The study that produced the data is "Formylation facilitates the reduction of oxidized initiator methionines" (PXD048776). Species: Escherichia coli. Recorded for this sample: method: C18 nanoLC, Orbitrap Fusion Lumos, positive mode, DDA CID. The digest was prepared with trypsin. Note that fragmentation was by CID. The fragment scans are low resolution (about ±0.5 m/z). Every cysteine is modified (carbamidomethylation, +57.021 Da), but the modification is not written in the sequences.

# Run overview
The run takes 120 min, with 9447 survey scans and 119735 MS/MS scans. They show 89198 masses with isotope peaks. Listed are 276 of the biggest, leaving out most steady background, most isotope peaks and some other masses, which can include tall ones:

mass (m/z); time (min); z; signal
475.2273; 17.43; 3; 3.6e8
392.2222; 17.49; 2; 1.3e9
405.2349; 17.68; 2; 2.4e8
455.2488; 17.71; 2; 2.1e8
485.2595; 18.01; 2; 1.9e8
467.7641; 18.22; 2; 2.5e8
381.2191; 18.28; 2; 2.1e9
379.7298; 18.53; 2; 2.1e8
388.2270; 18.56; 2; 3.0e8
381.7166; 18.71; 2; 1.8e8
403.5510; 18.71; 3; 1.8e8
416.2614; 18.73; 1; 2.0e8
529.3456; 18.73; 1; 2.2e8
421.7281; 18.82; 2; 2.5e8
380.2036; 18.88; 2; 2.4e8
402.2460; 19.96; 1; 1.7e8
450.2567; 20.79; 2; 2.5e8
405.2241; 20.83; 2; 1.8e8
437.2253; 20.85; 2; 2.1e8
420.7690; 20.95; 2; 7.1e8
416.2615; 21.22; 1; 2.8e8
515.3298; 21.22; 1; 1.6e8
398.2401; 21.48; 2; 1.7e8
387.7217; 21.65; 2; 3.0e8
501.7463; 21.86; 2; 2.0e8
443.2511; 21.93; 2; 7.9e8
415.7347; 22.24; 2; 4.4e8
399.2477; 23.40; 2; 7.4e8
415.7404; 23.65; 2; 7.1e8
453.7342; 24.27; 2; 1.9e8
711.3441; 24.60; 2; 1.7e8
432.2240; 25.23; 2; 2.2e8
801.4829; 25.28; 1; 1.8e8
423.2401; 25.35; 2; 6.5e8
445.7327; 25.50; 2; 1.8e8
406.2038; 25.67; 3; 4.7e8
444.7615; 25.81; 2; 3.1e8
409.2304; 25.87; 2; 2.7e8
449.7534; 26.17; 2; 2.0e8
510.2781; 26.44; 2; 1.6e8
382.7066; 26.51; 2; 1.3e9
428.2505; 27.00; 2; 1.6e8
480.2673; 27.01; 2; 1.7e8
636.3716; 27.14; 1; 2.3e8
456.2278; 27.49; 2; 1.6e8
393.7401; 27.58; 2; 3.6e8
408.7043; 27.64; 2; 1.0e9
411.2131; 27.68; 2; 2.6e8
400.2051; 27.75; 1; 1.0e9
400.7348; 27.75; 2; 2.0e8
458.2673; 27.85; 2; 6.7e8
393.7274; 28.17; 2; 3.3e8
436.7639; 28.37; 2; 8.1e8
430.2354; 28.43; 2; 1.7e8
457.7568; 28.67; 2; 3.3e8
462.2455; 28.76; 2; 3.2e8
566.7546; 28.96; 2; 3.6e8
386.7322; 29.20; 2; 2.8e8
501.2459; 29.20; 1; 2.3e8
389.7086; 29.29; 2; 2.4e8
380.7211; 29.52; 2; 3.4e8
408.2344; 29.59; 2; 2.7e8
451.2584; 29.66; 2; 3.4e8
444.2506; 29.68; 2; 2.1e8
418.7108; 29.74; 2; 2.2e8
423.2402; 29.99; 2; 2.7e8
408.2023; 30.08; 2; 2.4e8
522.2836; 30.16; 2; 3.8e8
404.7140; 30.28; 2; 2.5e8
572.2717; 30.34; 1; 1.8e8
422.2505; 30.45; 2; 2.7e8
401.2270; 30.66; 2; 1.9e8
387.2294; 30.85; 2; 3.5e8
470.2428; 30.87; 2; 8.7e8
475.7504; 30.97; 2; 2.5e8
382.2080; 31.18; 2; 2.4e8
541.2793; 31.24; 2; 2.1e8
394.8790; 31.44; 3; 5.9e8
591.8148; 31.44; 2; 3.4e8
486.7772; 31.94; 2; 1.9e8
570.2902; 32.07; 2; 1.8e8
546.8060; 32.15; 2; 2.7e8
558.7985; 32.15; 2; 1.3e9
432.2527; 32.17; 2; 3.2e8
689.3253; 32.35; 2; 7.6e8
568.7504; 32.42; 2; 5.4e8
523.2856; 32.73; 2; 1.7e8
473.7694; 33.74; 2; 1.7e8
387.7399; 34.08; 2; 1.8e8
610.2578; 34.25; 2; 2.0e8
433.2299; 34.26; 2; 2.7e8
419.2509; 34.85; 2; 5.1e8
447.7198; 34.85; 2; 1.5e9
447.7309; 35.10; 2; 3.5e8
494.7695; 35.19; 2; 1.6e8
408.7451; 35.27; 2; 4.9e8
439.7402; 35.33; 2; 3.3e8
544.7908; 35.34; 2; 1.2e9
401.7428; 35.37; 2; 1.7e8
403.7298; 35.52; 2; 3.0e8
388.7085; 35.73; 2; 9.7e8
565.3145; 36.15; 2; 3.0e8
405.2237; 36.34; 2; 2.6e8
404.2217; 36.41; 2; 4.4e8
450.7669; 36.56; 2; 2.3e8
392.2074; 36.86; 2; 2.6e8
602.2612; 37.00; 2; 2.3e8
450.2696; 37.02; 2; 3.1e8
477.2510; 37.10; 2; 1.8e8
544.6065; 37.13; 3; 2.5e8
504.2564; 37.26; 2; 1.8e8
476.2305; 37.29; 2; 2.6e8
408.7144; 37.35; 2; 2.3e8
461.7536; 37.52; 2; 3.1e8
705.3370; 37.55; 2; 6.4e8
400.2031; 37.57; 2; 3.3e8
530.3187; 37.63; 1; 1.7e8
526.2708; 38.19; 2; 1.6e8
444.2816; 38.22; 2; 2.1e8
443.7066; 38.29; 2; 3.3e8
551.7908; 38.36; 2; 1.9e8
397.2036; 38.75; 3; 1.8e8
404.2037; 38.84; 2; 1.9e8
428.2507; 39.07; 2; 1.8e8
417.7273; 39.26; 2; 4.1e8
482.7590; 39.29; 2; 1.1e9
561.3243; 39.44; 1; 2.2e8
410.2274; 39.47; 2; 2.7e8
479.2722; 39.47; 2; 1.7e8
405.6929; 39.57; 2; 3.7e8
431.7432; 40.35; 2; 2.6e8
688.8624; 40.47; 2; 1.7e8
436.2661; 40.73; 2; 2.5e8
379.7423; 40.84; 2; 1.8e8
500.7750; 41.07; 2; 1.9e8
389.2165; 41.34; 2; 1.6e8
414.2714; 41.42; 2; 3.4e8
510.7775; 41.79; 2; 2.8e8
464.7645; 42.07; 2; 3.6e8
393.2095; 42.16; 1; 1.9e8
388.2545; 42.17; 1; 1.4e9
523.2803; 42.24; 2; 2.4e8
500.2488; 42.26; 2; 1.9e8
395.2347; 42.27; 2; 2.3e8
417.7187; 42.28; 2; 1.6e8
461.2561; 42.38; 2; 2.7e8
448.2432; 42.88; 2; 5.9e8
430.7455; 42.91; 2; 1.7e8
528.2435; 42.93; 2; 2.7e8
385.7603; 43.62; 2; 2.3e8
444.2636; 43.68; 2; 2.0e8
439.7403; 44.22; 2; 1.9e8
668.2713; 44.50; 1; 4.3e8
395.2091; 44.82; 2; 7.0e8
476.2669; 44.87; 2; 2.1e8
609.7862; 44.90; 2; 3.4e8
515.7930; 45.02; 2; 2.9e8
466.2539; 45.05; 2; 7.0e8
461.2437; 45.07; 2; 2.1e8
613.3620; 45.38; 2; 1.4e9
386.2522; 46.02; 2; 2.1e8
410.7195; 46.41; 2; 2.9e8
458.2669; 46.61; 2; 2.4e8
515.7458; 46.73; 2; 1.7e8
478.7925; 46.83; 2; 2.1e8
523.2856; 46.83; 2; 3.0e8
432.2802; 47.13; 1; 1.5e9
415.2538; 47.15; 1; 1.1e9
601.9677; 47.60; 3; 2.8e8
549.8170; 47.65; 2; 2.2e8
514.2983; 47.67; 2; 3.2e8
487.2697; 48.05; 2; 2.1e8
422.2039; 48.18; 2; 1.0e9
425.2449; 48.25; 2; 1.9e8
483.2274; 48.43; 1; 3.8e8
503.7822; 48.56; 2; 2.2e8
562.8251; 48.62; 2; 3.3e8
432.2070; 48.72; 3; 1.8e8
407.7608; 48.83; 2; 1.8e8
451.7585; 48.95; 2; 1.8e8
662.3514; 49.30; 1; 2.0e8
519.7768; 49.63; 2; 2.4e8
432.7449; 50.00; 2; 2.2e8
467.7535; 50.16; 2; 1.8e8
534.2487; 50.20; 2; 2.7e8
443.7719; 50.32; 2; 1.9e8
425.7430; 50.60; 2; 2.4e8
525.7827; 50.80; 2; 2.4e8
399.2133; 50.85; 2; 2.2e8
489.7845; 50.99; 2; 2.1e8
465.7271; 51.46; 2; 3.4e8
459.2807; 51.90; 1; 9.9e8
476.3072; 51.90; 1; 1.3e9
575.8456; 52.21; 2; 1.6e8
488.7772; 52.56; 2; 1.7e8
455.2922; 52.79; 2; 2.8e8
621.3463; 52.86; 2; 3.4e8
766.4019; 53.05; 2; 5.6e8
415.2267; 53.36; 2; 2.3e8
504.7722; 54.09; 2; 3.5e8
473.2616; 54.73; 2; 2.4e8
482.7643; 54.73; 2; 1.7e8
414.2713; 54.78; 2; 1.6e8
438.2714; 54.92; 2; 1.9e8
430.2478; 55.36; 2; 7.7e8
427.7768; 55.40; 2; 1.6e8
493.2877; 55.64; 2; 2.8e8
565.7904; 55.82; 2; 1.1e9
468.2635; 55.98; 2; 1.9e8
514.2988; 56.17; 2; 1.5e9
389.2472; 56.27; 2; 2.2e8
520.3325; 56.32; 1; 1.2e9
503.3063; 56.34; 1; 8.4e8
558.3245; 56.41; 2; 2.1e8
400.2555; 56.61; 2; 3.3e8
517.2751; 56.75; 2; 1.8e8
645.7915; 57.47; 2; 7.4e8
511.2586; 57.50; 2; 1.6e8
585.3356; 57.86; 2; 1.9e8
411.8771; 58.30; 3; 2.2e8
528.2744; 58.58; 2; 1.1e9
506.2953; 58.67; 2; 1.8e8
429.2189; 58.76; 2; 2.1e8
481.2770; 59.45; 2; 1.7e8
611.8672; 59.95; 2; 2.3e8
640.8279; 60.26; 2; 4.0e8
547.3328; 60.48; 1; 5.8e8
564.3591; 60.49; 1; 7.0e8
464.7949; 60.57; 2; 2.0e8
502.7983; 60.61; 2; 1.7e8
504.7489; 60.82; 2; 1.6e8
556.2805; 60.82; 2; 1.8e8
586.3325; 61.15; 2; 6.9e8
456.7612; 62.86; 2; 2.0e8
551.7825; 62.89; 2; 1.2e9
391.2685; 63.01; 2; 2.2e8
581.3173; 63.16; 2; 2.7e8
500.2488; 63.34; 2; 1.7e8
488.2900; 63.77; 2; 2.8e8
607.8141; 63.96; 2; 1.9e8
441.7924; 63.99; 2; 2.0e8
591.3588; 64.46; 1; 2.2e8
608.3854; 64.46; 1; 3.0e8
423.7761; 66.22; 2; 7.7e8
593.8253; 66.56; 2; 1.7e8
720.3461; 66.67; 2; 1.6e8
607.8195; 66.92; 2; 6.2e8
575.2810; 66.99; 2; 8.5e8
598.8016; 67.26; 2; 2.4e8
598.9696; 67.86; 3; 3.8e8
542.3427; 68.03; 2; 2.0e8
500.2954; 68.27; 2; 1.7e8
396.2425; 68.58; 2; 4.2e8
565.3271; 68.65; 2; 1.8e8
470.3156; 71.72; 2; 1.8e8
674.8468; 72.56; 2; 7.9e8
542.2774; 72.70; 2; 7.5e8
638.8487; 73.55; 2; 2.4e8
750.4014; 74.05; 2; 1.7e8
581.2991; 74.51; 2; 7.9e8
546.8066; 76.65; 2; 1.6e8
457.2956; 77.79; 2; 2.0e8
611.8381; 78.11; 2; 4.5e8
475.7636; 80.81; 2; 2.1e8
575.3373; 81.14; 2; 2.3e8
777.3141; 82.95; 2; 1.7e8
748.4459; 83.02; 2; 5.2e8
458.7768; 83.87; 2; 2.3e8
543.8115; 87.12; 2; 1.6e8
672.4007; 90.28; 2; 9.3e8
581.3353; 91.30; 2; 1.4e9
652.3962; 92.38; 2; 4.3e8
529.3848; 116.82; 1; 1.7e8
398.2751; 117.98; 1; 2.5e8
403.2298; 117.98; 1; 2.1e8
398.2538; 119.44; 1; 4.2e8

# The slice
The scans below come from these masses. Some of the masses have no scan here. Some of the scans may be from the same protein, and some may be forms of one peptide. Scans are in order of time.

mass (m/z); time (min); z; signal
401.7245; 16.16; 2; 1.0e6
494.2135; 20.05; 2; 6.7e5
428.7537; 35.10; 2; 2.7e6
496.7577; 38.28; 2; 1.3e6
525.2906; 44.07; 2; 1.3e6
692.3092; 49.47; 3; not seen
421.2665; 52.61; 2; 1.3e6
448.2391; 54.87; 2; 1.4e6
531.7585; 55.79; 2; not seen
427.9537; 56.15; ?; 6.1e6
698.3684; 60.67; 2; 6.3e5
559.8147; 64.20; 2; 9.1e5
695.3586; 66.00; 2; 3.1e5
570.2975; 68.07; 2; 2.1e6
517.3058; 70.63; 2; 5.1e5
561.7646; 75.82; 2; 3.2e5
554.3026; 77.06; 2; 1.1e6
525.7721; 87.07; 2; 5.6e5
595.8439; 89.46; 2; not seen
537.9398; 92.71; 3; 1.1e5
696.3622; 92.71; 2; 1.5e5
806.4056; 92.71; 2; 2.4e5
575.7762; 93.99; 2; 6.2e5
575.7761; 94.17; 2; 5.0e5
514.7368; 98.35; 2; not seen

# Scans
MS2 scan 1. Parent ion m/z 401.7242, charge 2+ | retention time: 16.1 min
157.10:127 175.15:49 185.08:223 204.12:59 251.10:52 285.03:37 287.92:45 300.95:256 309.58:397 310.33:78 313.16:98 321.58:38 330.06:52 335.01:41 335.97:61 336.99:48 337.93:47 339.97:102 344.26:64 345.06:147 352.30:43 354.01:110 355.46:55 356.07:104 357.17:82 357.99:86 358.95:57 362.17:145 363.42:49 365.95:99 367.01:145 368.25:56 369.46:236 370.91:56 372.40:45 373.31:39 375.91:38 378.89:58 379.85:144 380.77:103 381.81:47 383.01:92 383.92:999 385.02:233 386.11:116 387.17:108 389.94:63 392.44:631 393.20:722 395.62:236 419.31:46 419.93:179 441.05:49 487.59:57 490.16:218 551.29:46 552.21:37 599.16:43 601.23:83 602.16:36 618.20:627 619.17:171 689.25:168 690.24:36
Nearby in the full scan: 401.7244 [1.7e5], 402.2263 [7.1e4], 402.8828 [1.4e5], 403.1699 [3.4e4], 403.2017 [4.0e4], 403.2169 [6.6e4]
Possible sequences:
1. LAQQSAGK: 95%
From: Alpha-2-macroglobulin (yfhM, P76578)
Peak identities: a2 157.10; b2 185.08; y2 204.12; a3 285.03; y6^2 309.58; b3 313.16; y4-17 or y7^2 345.06; y4 362.17; p-18^2 392.44; y5 490.16; b6 599.16; y6-17 601.23; y6-17 isotope 602.16; y6 618.20; y6 isotope 619.17; y7 689.25; y7 isotope 690.24

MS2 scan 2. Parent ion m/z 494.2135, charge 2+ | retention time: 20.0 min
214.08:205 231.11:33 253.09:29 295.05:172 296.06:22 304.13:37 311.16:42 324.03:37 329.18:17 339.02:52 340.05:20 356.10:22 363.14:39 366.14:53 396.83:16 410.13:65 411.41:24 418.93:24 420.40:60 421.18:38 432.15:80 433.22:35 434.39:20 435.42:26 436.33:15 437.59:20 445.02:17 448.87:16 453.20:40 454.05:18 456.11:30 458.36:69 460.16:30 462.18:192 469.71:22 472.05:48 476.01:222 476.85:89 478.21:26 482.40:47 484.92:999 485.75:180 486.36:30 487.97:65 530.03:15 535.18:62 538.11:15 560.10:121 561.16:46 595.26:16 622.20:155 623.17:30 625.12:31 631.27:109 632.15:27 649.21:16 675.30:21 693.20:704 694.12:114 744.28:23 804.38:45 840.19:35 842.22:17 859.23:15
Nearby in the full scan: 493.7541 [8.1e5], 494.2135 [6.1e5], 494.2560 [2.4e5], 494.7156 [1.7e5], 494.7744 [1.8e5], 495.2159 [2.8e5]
Possible sequences:
1. FM(ox)ASGDTSR: 99%
From: Alpha-2-macroglobulin (yfhM, P76578)
Peak identities: b2 295.05; y3 363.14; b3 366.14; b4 453.20; y4-18 460.16; y4 478.21; p-18^2 484.92; y5 535.18; y6 622.20; y6 isotope 623.17; b6 625.12; y7-18 675.30; y7 693.20; y7 isotope 694.12

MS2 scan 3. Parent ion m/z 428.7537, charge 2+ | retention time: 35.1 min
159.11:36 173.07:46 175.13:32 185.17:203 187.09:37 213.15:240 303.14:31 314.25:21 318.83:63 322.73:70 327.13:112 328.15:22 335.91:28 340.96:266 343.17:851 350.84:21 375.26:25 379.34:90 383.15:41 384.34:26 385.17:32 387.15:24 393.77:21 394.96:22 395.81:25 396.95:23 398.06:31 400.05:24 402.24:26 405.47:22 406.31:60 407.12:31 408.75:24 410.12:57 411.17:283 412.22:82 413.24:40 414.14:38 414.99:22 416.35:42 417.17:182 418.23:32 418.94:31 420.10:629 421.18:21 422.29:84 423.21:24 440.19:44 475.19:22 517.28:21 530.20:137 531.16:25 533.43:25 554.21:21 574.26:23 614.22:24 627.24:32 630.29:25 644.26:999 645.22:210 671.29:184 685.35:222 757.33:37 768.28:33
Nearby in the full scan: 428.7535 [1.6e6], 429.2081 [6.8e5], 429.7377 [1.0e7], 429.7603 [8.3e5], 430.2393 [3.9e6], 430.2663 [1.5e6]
Possible sequences:
1. VLNLNQR: 99%
From: UPF0053 protein YegH (yegH, P76389)
Peak identities: y1 175.13; a2 185.17; b2 213.15; y2 303.14; b3 327.13; y6^2 379.34; y3 417.17; y3 isotope 418.23; p-18^2 420.10; b4-18 422.29; b4 440.19; y4 530.20; y4 isotope 531.16; b5 554.21; y5-17 627.24; y5 644.26; y5 isotope 645.22; y6 757.33

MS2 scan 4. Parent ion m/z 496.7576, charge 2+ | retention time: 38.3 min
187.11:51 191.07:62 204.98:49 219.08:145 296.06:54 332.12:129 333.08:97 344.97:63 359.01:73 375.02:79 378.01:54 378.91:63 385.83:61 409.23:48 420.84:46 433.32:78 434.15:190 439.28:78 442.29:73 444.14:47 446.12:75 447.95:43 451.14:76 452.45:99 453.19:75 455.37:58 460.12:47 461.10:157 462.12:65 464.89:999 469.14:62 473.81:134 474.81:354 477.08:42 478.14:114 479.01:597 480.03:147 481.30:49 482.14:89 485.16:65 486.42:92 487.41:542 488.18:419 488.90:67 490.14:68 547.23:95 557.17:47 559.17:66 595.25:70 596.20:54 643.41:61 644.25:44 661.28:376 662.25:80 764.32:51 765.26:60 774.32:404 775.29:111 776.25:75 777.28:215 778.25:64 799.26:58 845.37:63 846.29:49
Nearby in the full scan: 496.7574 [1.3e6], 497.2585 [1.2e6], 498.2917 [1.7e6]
Possible sequences:
1. M(ox)ALNLTGEK: 99%
From: Alpha-2-macroglobulin (yfhM, P76578)
Peak identities: a2 191.07; b2 219.08; b3 332.12; y3 333.08; y4 434.15; b4 446.12; p-18^2 487.41; y5 547.23; b5 559.17; y6 661.28; y6 isotope 662.25; y7 774.32; y7 isotope 775.29; y8 845.37

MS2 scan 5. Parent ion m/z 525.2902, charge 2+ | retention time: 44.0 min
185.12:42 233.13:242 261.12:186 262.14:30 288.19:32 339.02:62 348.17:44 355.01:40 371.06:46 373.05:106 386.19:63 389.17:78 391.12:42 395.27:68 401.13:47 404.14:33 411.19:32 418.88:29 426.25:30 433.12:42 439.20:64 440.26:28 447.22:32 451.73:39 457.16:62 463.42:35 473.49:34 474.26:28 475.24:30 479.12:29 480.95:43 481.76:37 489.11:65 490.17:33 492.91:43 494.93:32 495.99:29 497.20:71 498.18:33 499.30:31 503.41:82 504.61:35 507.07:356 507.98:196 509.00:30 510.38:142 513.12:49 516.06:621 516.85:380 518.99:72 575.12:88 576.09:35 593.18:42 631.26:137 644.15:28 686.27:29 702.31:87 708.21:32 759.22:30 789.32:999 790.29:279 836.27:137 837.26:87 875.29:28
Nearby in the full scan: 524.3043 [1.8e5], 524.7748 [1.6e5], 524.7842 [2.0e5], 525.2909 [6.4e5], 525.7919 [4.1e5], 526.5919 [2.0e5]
Possible sequences:
1. FLSANQTLR: 99%
From: UPF0053 protein YegH (yegH, P76389)
Peak identities: a2 233.13; b2 261.12; y2 288.19; b3 348.17; y3 389.17; a4 391.12; b4-18 401.13; p-18^2 516.06; y5 631.26; b6-17 644.15; y6 702.31; y7 789.32; y7 isotope 790.29; b8 875.29

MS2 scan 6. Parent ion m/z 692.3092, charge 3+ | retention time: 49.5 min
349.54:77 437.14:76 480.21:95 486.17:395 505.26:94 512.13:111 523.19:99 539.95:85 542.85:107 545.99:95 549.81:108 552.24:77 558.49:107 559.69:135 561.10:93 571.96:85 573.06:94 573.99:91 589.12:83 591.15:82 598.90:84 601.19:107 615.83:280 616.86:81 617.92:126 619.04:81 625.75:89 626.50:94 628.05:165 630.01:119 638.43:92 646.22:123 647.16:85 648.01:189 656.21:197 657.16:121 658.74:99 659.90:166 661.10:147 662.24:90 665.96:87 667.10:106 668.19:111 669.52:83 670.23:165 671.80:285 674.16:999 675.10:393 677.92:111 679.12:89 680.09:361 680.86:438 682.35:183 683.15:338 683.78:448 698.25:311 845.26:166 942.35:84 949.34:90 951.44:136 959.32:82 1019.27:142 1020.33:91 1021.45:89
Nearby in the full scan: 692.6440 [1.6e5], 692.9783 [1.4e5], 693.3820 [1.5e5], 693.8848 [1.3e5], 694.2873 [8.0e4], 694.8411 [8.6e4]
Possible sequences:
1. TVTHM(diox)QDEAANFPDPVDR: 25%
From: RNA polymerase-binding transcription factor DksA (dksA, P0ABS3), if the peptide is right
Peak identities: y6^2 349.54; y4 486.17; b9^2 523.19; y5 601.19; b11^2 or y11^2 615.83; y6 698.25; y7 or b7 845.26; y8 959.32

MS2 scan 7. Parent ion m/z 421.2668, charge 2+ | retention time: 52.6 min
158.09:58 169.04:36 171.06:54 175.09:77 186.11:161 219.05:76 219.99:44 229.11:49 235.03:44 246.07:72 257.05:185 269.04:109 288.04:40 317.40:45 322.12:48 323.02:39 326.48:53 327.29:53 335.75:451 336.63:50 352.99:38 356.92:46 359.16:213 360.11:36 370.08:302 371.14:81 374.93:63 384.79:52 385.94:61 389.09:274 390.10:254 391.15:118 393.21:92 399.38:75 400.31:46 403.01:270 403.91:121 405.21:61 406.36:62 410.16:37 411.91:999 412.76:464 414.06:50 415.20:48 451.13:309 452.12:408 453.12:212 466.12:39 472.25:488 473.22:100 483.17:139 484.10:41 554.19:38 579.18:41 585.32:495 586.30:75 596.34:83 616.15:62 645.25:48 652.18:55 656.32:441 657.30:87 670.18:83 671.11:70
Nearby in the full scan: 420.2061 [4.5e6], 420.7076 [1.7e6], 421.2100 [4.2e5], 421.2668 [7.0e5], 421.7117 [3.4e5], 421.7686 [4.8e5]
Possible sequences:
1. NAALLLAR: 99%
From: Alpha-2-macroglobulin (yfhM, P76578)
Peak identities: b2-17 169.04; y1 175.09; b2 186.11; y2 246.07; b3 257.05; y3 359.16; y3 isotope 360.11; b4 370.08; b4 isotope 371.14; p-18^2 411.91; b5-17 466.12; y4 472.25; y4 isotope 473.22; b5 483.17; b5 isotope 484.10; y5 585.32; y5 isotope 586.30; b6 596.34; y6 656.32; y6 isotope 657.30

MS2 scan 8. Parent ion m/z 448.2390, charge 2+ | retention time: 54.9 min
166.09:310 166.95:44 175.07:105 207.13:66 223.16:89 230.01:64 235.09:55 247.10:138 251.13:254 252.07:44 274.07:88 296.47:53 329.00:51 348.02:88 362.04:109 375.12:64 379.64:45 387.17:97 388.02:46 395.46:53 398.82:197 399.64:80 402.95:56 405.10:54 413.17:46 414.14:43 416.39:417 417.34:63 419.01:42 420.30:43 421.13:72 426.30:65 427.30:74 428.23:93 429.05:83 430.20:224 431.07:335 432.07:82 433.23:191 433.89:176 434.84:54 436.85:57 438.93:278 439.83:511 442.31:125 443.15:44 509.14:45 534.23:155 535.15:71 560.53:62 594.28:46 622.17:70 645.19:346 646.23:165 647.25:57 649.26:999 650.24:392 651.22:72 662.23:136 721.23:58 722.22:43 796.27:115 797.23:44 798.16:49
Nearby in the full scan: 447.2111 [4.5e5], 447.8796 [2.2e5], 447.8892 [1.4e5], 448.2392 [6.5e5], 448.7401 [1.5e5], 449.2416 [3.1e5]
Possible sequences:
1. VM(ox)DFLVR: 99%
From: Alpha-2-macroglobulin (yfhM, P76578)
Peak identities: y1 175.07; b2 247.10; y2 274.07; b3 362.04; y3 387.17; y6^2 398.82; b4 509.14; y4 534.23; y4 isotope 535.15; b5 622.17; y5 649.26; y5 isotope 650.24; b6 721.23; y6 796.27; y6 isotope 797.23

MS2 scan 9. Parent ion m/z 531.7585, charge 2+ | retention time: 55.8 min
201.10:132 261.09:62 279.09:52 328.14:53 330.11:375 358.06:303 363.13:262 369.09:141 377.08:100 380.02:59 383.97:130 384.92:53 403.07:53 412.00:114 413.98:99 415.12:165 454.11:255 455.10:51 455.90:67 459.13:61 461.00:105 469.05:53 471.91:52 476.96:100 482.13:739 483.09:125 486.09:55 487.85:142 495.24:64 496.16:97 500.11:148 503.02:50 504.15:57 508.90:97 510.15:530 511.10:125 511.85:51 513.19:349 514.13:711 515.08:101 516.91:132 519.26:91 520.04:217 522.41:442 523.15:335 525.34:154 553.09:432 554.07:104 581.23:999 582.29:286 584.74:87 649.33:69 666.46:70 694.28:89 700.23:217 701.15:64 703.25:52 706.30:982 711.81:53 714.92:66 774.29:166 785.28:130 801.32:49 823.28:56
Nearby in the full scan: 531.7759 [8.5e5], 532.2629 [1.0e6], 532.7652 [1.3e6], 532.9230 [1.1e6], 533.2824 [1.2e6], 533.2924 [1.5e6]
Possible sequences:
1. (pyro)-QQEIAFTDK: 99%
From: Histidine-binding periplasmic protein (hisJ, P0AEU2)
Peak identities: y3 363.13; b3 369.09; a4 454.11; b4 482.13; b4 isotope 483.09; y4 510.15; y4 isotope 511.10; p-18^2 522.41; b5 553.09; b5 isotope 554.07; y5 581.23; y5 isotope 582.29; y6 694.28; b6 700.23; b6 isotope 701.15; b7 801.32; y7 823.28

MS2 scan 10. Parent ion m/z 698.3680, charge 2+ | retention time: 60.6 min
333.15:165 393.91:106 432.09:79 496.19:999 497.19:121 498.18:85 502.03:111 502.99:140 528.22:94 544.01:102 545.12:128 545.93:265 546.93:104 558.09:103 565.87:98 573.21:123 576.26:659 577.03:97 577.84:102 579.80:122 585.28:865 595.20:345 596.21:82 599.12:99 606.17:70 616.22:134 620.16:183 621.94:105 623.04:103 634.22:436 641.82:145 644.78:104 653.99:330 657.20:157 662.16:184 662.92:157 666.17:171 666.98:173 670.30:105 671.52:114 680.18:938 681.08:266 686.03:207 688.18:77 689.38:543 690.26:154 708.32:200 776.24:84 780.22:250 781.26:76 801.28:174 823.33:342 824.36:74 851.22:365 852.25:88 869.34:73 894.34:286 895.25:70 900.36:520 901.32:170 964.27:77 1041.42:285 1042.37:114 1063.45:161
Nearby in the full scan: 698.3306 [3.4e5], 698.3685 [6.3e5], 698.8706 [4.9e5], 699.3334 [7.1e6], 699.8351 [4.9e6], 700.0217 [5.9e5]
Possible sequences:
1. LLQM(ox)ADLVYTGR: 99%
From: Alpha-2-macroglobulin (yfhM, P76578)
Peak identities: y3 333.15; y4 496.19; y4 isotope 497.19; b4 502.03; b5 573.21; y10^2 585.28; y5 595.20; y5 isotope 596.21; y11^2 641.82; b6-18 670.30; b6 688.18; p-18^2 689.38; y6 708.32; b7 801.28; y7 823.33; y7 isotope 824.36; y8 894.34; y8 isotope 895.25; b8 900.36; b8 isotope 901.32; y9 1041.42; y9 isotope 1042.37; b9 1063.45

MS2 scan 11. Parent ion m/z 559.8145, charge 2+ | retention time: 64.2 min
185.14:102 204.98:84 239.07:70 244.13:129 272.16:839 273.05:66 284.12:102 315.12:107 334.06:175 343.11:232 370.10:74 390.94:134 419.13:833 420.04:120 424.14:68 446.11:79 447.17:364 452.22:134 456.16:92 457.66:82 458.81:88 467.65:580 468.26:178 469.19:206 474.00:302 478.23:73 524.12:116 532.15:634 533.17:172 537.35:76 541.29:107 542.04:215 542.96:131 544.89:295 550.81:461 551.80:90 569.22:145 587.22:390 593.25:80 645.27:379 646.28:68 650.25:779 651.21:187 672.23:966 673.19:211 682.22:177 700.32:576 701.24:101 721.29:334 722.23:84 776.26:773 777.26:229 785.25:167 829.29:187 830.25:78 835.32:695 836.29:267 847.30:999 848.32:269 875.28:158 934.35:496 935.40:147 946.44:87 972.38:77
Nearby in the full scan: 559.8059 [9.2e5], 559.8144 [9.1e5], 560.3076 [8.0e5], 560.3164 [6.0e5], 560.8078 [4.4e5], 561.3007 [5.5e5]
Possible sequences:
1. LAVNAGDFIAK: 99%
From: Guanosine-5'-triphosphate,3'-diphosphate pyrophosphatase (gppA, Q8XAT5)
Peak identities: b2 185.14; b3 284.12; a4 370.10; b5-17 452.22; y9^2 467.65; b5 469.19; y4 478.23; p-18^2 550.81; y5 593.25; y6 650.25; y6 isotope 651.21; y7 721.29; y7 isotope 722.23; y8 835.32; y8 isotope 836.29; y9 934.35; y9 isotope 935.40; b10 972.38

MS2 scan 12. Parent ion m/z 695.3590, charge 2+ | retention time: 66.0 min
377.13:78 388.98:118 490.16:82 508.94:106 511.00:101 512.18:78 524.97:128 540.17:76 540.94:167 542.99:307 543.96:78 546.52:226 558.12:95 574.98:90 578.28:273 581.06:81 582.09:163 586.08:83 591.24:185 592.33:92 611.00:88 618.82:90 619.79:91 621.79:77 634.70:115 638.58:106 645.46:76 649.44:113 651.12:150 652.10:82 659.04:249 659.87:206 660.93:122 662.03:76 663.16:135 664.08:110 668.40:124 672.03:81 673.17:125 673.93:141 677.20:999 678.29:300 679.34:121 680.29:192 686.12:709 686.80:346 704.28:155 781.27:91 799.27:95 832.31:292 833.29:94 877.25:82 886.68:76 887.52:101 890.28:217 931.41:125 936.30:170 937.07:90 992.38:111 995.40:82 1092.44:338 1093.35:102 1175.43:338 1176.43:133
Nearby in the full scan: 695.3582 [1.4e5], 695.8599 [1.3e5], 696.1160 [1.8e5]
Possible sequences:
1. TLDEVQLTLDDK: 99%
From: Alpha-2-macroglobulin (yfhM, P76578)
Peak identities: y3 377.13; y4 490.16; b5-18 540.17; b5 558.12; y5 591.24; y5 isotope 592.33; p-18^2 686.12; y6 704.28; b7-18 781.27; b7 799.27; y7 832.31; y7 isotope 833.29; y8 931.41; b9-18 995.40; y10 1175.43; y10 isotope 1176.43

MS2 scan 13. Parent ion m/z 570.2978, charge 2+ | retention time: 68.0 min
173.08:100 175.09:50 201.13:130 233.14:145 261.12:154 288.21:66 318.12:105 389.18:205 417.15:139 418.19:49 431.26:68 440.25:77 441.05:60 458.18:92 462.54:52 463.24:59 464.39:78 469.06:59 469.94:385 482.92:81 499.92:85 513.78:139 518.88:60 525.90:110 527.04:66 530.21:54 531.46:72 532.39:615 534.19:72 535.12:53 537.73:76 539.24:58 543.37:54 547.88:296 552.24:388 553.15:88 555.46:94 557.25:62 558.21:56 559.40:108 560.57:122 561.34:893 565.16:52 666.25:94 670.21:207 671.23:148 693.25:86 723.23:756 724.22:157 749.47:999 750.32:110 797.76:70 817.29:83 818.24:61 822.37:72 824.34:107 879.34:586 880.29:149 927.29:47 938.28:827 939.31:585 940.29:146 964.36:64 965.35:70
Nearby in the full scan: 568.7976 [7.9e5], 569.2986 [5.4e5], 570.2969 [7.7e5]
Possible sequences:
1. LFGVGTGM(diox)GLR: 85%
From: Histidine-binding periplasmic protein (hisJ, P0AEU2)
Peak identities: y1 175.09; a2 233.14; b2 261.12; y2 288.21; b3 318.12; a4 389.18; b4 417.15; b4 isotope 418.19; y9^2 440.25; y10^2 513.78; b6-18 557.25; p-18^2 561.34; y5 565.16; y6 666.25; y7 723.23; y7 isotope 724.22; y8 822.37; a9 824.34; y9 879.34; y9 isotope 880.29; b10 965.35

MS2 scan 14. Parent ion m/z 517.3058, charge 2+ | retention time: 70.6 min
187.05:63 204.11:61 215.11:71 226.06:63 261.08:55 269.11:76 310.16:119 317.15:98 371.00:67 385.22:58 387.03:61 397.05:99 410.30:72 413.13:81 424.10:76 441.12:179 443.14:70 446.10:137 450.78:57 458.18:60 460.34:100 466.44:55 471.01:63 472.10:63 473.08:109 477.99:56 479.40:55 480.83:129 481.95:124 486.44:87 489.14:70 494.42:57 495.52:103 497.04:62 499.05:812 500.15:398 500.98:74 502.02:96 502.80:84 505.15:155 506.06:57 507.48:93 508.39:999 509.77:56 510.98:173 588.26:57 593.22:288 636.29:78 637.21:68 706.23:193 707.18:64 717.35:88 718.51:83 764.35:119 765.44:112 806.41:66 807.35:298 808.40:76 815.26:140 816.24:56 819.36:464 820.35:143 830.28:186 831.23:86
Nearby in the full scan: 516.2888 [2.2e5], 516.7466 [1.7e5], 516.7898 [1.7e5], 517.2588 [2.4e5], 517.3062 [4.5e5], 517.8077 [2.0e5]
Possible sequences:
1. ITLLFNANK: 99%
From: Xylose operon regulatory protein (xylR, P0ACI5)
Peak identities: a2 187.05; b2 215.11; y2 261.08; b3-18 310.16; b4 441.12; y4 446.10; p-18^2 508.39; b5 588.26; y5 593.22; y6 706.23; y6 isotope 707.18; y7 819.36; y7 isotope 820.35

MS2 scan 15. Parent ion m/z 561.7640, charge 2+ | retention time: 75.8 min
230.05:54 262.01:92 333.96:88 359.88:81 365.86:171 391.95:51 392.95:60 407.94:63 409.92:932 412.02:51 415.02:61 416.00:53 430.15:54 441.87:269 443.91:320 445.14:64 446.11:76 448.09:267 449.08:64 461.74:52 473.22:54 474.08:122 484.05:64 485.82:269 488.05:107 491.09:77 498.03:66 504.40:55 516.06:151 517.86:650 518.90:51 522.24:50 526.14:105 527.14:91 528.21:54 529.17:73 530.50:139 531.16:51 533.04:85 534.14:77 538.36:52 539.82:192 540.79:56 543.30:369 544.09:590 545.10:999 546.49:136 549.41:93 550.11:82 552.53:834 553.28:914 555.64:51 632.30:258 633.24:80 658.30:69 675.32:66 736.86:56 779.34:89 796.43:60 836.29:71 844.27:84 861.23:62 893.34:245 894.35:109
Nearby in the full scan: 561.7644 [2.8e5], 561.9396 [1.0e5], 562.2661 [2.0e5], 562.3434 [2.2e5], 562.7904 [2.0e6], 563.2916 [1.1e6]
Possible sequences:
1. DNGGFALWDK: 99%
From: Alpha-2-macroglobulin (yfhM, P76578)
Peak identities: b2 230.05; y2 262.01; y3-18 430.15; y3 448.09; y3 isotope 449.08; b5-18 473.22; b5-17 474.08; b5 491.09; b6-18 or y4-17 544.09; b6-17 545.10; p-18^2 552.53; y5 632.30; y5 isotope 633.24; b7-17 658.30; b7 675.32; y6 779.34; y7 836.29; b8-17 844.27; b8 861.23; y8 893.34; y8 isotope 894.35

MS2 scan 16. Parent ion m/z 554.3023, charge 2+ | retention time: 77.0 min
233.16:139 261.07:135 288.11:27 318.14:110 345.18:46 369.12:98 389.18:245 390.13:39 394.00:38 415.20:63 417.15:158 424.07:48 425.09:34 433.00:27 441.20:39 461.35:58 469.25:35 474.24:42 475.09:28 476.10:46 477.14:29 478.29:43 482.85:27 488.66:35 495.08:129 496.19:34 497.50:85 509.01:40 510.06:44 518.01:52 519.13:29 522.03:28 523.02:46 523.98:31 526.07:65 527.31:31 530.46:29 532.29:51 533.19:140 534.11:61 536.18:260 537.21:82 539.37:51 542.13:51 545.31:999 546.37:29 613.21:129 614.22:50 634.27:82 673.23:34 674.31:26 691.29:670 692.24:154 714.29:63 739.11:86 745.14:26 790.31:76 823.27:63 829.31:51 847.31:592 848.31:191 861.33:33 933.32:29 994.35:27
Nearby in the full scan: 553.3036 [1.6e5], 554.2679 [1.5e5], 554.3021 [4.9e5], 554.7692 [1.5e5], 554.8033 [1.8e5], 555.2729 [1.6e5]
Against scan 13, the neutral mass is about 31.99 Da lighter. The peaks in common include that scan's b2, b3, b4 and y2. Shifted by that mass: that scan's b10 to 933.32, y5 to 533.19, y6 to 634.27, y7 to 691.29, y8 to 790.31.
Possible sequences:
1. LFGVGTGMGLR: 99%
From: Histidine-binding periplasmic protein (hisJ, P0AEU2)
Peak identities: a2 233.16; b2 261.07; y2 288.11; b3 318.14; y3 345.18; a4 389.18; b4 417.15; b5 474.24; y4 476.10; y5 533.19; y5 isotope 534.11; p-18^2 545.31; y6 634.27; y7-18 673.23; y7 691.29; y7 isotope 692.24; y8 790.31; y9-18 829.31; y9 847.31; y9 isotope 848.31; b10 933.32; y10 994.35

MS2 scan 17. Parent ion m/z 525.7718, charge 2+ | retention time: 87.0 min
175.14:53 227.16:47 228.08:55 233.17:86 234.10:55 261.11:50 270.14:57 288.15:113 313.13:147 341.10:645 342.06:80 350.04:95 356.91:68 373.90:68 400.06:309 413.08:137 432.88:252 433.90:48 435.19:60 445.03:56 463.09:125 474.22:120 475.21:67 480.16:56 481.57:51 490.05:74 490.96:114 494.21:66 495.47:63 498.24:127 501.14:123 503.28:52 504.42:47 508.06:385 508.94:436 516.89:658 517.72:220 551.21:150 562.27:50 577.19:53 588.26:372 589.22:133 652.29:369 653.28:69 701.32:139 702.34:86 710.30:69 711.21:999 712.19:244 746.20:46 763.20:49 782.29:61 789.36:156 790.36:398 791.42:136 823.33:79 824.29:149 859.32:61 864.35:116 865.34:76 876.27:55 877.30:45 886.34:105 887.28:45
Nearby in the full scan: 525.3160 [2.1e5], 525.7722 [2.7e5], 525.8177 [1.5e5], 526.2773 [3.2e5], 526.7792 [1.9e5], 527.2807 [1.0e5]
Possible sequences:
1. ADYLNWLR: 99%
From: Nicotinate phosphoribosyltransferase (pncB, Q8XDE8)
Peak identities: y1 175.14; y2-18 270.14; y2 288.15; b3 350.04; y6^2 432.88; a4 435.19; b4 463.09; y3 474.22; p-18^2 516.89; b5 577.19; y4 588.26; y4 isotope 589.22; y5 701.32; b6-17 746.20; b6 763.20; b7-17 859.32; y6 864.35; y6 isotope 865.34; b7 876.27

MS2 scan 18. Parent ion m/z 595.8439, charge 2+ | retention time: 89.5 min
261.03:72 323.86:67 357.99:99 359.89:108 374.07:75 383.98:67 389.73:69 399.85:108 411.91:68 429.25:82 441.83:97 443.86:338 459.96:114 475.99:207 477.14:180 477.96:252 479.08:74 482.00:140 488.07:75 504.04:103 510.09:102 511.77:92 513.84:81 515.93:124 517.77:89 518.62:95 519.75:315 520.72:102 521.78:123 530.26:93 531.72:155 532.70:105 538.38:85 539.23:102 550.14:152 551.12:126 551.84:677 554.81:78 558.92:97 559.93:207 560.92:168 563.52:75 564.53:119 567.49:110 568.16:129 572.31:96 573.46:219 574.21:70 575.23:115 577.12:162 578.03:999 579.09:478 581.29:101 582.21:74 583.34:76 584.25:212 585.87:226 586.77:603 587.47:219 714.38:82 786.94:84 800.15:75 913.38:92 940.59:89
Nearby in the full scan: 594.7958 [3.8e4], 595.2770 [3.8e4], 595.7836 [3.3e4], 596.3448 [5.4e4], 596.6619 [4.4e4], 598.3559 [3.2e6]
Possible sequences:
1. SM(diox)LLLNLINK: 85%
From: Transcription antitermination protein RfaH (rfaH, P0AFW1)
Peak identities: y2 261.03; y6^2 357.99; y3 374.07; b5-18 572.31; y5-18 583.34; p-18^2 586.77; y6 714.38; y8 940.59

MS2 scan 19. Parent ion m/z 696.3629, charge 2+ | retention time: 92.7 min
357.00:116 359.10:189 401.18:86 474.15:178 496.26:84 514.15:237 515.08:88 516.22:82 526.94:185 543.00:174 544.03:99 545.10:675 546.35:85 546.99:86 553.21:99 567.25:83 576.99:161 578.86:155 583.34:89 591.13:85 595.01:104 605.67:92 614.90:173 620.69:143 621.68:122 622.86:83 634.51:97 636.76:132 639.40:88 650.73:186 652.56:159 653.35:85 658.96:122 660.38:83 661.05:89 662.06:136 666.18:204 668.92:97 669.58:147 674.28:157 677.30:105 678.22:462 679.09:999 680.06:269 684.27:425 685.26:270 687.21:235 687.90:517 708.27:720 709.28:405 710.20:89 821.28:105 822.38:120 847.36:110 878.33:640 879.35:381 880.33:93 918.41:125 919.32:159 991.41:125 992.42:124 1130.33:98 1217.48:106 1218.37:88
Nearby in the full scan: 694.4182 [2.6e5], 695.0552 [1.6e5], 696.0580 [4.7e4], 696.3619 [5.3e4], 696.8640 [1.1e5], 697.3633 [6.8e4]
Possible sequences:
1. GDDLLGIYADAIR: 99%
From: Nicotinate phosphoribosyltransferase (pncB, Q8XDE8)
Peak identities: y3 359.10; b4 401.18; y4 474.15; y9^2 or b5-18 496.26; b5 514.15; b5 isotope 515.08; y5 545.10; b6-18 or y10^2 553.21; b7-18 666.18; b7 684.27; p-18^2 687.21; y6 708.27; y6 isotope 709.28; y7 821.28; b8 847.36; y8 878.33; y8 isotope 879.35; b9 918.41; y9 991.41; b12 1217.48; b12 isotope 1218.37

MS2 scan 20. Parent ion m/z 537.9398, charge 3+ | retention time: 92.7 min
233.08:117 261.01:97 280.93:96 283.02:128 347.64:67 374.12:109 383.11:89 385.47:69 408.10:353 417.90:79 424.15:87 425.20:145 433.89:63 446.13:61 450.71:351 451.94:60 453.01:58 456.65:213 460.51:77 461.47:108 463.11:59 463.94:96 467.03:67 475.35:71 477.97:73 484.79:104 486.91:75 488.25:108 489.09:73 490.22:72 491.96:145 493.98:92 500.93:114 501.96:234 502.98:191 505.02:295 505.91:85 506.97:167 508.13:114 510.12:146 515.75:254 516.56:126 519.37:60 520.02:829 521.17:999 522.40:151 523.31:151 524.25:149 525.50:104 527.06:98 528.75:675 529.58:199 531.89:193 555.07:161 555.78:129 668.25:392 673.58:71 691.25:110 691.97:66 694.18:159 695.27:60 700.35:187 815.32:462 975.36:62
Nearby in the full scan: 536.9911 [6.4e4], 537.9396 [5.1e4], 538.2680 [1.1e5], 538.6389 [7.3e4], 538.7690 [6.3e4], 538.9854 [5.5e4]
Possible sequences:
1. LVDFSALTAGLDM(ox)SR: 90%
From: Nicotinate phosphoribosyltransferase (pncB, Q8XDE8)
Peak identities: y6^2 347.64; y7^2 383.11; b8^2 424.15; y8^2 433.89; b9-18^2 450.71; b4 475.35; b10^2 488.25; y6 694.18; y6 isotope 695.27; y13^2 700.35; b10 975.36

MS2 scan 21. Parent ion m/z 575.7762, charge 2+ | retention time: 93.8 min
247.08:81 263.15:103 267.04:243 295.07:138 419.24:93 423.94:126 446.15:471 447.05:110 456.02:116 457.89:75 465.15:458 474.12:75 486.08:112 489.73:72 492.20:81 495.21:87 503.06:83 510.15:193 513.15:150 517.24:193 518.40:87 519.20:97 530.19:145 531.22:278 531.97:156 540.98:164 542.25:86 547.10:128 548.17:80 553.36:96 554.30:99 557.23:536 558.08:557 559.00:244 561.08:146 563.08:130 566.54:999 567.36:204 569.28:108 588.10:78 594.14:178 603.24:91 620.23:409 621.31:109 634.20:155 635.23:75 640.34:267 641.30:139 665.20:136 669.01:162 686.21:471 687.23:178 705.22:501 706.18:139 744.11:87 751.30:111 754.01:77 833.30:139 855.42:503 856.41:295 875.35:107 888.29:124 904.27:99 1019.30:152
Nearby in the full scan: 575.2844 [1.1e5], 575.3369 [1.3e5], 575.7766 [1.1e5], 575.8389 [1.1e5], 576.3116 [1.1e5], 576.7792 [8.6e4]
Possible sequences:
1. GM(ox)APIAEFADL: 99%
From: Probable phosphatase YcdX (ycdX, Q8X9J6)
Peak identities: y2 247.08; y4 465.15; b5 486.08; b6 557.23; p-18^2 566.54; y5 594.14; y6 665.20; b7 686.21; b7 isotope 687.23; b8 833.30; y8 875.35; b9 904.27; b10 1019.30

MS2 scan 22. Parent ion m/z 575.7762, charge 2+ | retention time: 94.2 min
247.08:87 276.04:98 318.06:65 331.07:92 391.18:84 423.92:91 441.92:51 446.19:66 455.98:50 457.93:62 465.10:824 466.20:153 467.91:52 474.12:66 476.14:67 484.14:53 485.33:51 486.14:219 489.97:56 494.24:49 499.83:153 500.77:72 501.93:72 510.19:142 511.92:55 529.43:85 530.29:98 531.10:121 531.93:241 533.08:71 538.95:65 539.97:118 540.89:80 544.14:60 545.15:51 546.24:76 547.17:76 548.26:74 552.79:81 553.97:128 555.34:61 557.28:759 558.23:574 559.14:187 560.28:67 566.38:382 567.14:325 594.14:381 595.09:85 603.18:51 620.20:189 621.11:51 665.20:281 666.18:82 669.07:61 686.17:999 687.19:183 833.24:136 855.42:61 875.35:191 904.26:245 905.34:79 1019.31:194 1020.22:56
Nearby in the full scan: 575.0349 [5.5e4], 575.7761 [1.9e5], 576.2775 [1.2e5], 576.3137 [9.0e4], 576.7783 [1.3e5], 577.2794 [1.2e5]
The same precursor as scan 21 and at about the same time. The peaks in common include that scan's b8, b9, b10, y2, y4, y5, y6 and y8.
Possible sequences:
1. GM(ox)APIAEFADL: 99%
From: Probable phosphatase YcdX (ycdX, Q8X9J6)
Peak identities: y2 247.08; b3 276.04; y3 318.06; y4 465.10; y4 isotope 466.20; b5 486.14; b6 557.28; p-18^2 566.38; y5 594.14; y5 isotope 595.09; y6 665.20; y6 isotope 666.18; b7 686.17; b7 isotope 687.19; b8 833.24; y8 875.35; b9 904.26; b9 isotope 905.34; b10 1019.31; b10 isotope 1020.22

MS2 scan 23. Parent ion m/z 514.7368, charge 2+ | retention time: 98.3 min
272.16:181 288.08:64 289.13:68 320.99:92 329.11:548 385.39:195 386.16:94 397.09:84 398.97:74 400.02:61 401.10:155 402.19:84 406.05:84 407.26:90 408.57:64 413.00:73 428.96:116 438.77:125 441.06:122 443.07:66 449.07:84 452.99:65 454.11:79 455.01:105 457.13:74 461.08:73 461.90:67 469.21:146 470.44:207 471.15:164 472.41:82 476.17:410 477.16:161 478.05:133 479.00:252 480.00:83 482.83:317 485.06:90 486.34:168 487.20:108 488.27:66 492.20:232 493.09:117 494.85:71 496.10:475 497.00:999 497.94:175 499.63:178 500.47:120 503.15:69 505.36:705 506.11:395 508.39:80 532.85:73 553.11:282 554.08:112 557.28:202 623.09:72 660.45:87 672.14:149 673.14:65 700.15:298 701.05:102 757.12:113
Possible sequences:
1. (pyro)-QFFM(ox)FGPR: 98%
From: Alpha-2-macroglobulin (yfhM, P76578)
Peak identities: y2 272.16; y3 329.11; b3 406.05; y4 476.17; y4 isotope 477.16; p-18^2 505.36; b4 553.11; b4 isotope 554.08; b5 700.15; b5 isotope 701.05

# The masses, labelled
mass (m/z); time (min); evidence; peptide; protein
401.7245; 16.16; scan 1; LAQQSAGK; yfhM
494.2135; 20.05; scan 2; FM(ox)ASGDTSR; yfhM
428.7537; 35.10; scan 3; VLNLNQR; yegH
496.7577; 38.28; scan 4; M(ox)ALNLTGEK; yfhM
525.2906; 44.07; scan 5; FLSANQTLR; yegH
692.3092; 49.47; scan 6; TVTHM(diox)QDEAANFPDPVDR (only a guess); dksA, if the peptide is right
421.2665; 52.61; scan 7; NAALLLAR; yfhM
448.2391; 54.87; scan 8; VM(ox)DFLVR; yfhM
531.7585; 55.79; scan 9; (pyro)-QQEIAFTDK; hisJ
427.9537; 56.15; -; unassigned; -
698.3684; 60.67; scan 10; LLQM(ox)ADLVYTGR; yfhM
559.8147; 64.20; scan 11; LAVNAGDFIAK; gppA
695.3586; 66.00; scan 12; TLDEVQLTLDDK; yfhM
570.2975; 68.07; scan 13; LFGVGTGM(diox)GLR; hisJ
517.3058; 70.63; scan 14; ITLLFNANK; xylR
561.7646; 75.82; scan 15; DNGGFALWDK; yfhM
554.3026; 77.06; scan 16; LFGVGTGMGLR; hisJ
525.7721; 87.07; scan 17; ADYLNWLR; pncB
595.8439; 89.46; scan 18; SM(diox)LLLNLINK; rfaH
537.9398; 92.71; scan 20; LVDFSALTAGLDM(ox)SR; pncB
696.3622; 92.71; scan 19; GDDLLGIYADAIR; pncB
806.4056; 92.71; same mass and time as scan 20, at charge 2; LVDFSALTAGLDM(ox)SR; pncB
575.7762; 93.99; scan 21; GM(ox)APIAEFADL; ycdX
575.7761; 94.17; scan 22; GM(ox)APIAEFADL; ycdX
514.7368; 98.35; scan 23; (pyro)-QFFM(ox)FGPR; yfhM

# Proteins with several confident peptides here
- Scans 1, 2, 4, 7, 8, 10, 12, 15 and 23: 9 peptides of Alpha-2-macroglobulin (yfhM, P76578). These scans cover residues 58-65, 228-239, 349-356, 387-394, 487-495, 555-566, 1030-1038, 1236-1245 and 1257-1263 of its 1653 residues.
- Scans 3 and 5: 2 peptides of UPF0053 protein YegH (yegH, P76389). These scans cover residues 238-246 and 294-300 of its 527 residues.
- Scans 9, 13 and 16: 2 peptides of Histidine-binding periplasmic protein (hisJ, P0AEU2). These scans cover residues 100-108 and 212-222 of its 260 residues.
- Scans 17, 19 and 20: 3 peptides of Nicotinate phosphoribosyltransferase (pncB, Q8XDE8). These scans cover residues 43-55, 82-89 and 154-168 of its 400 residues.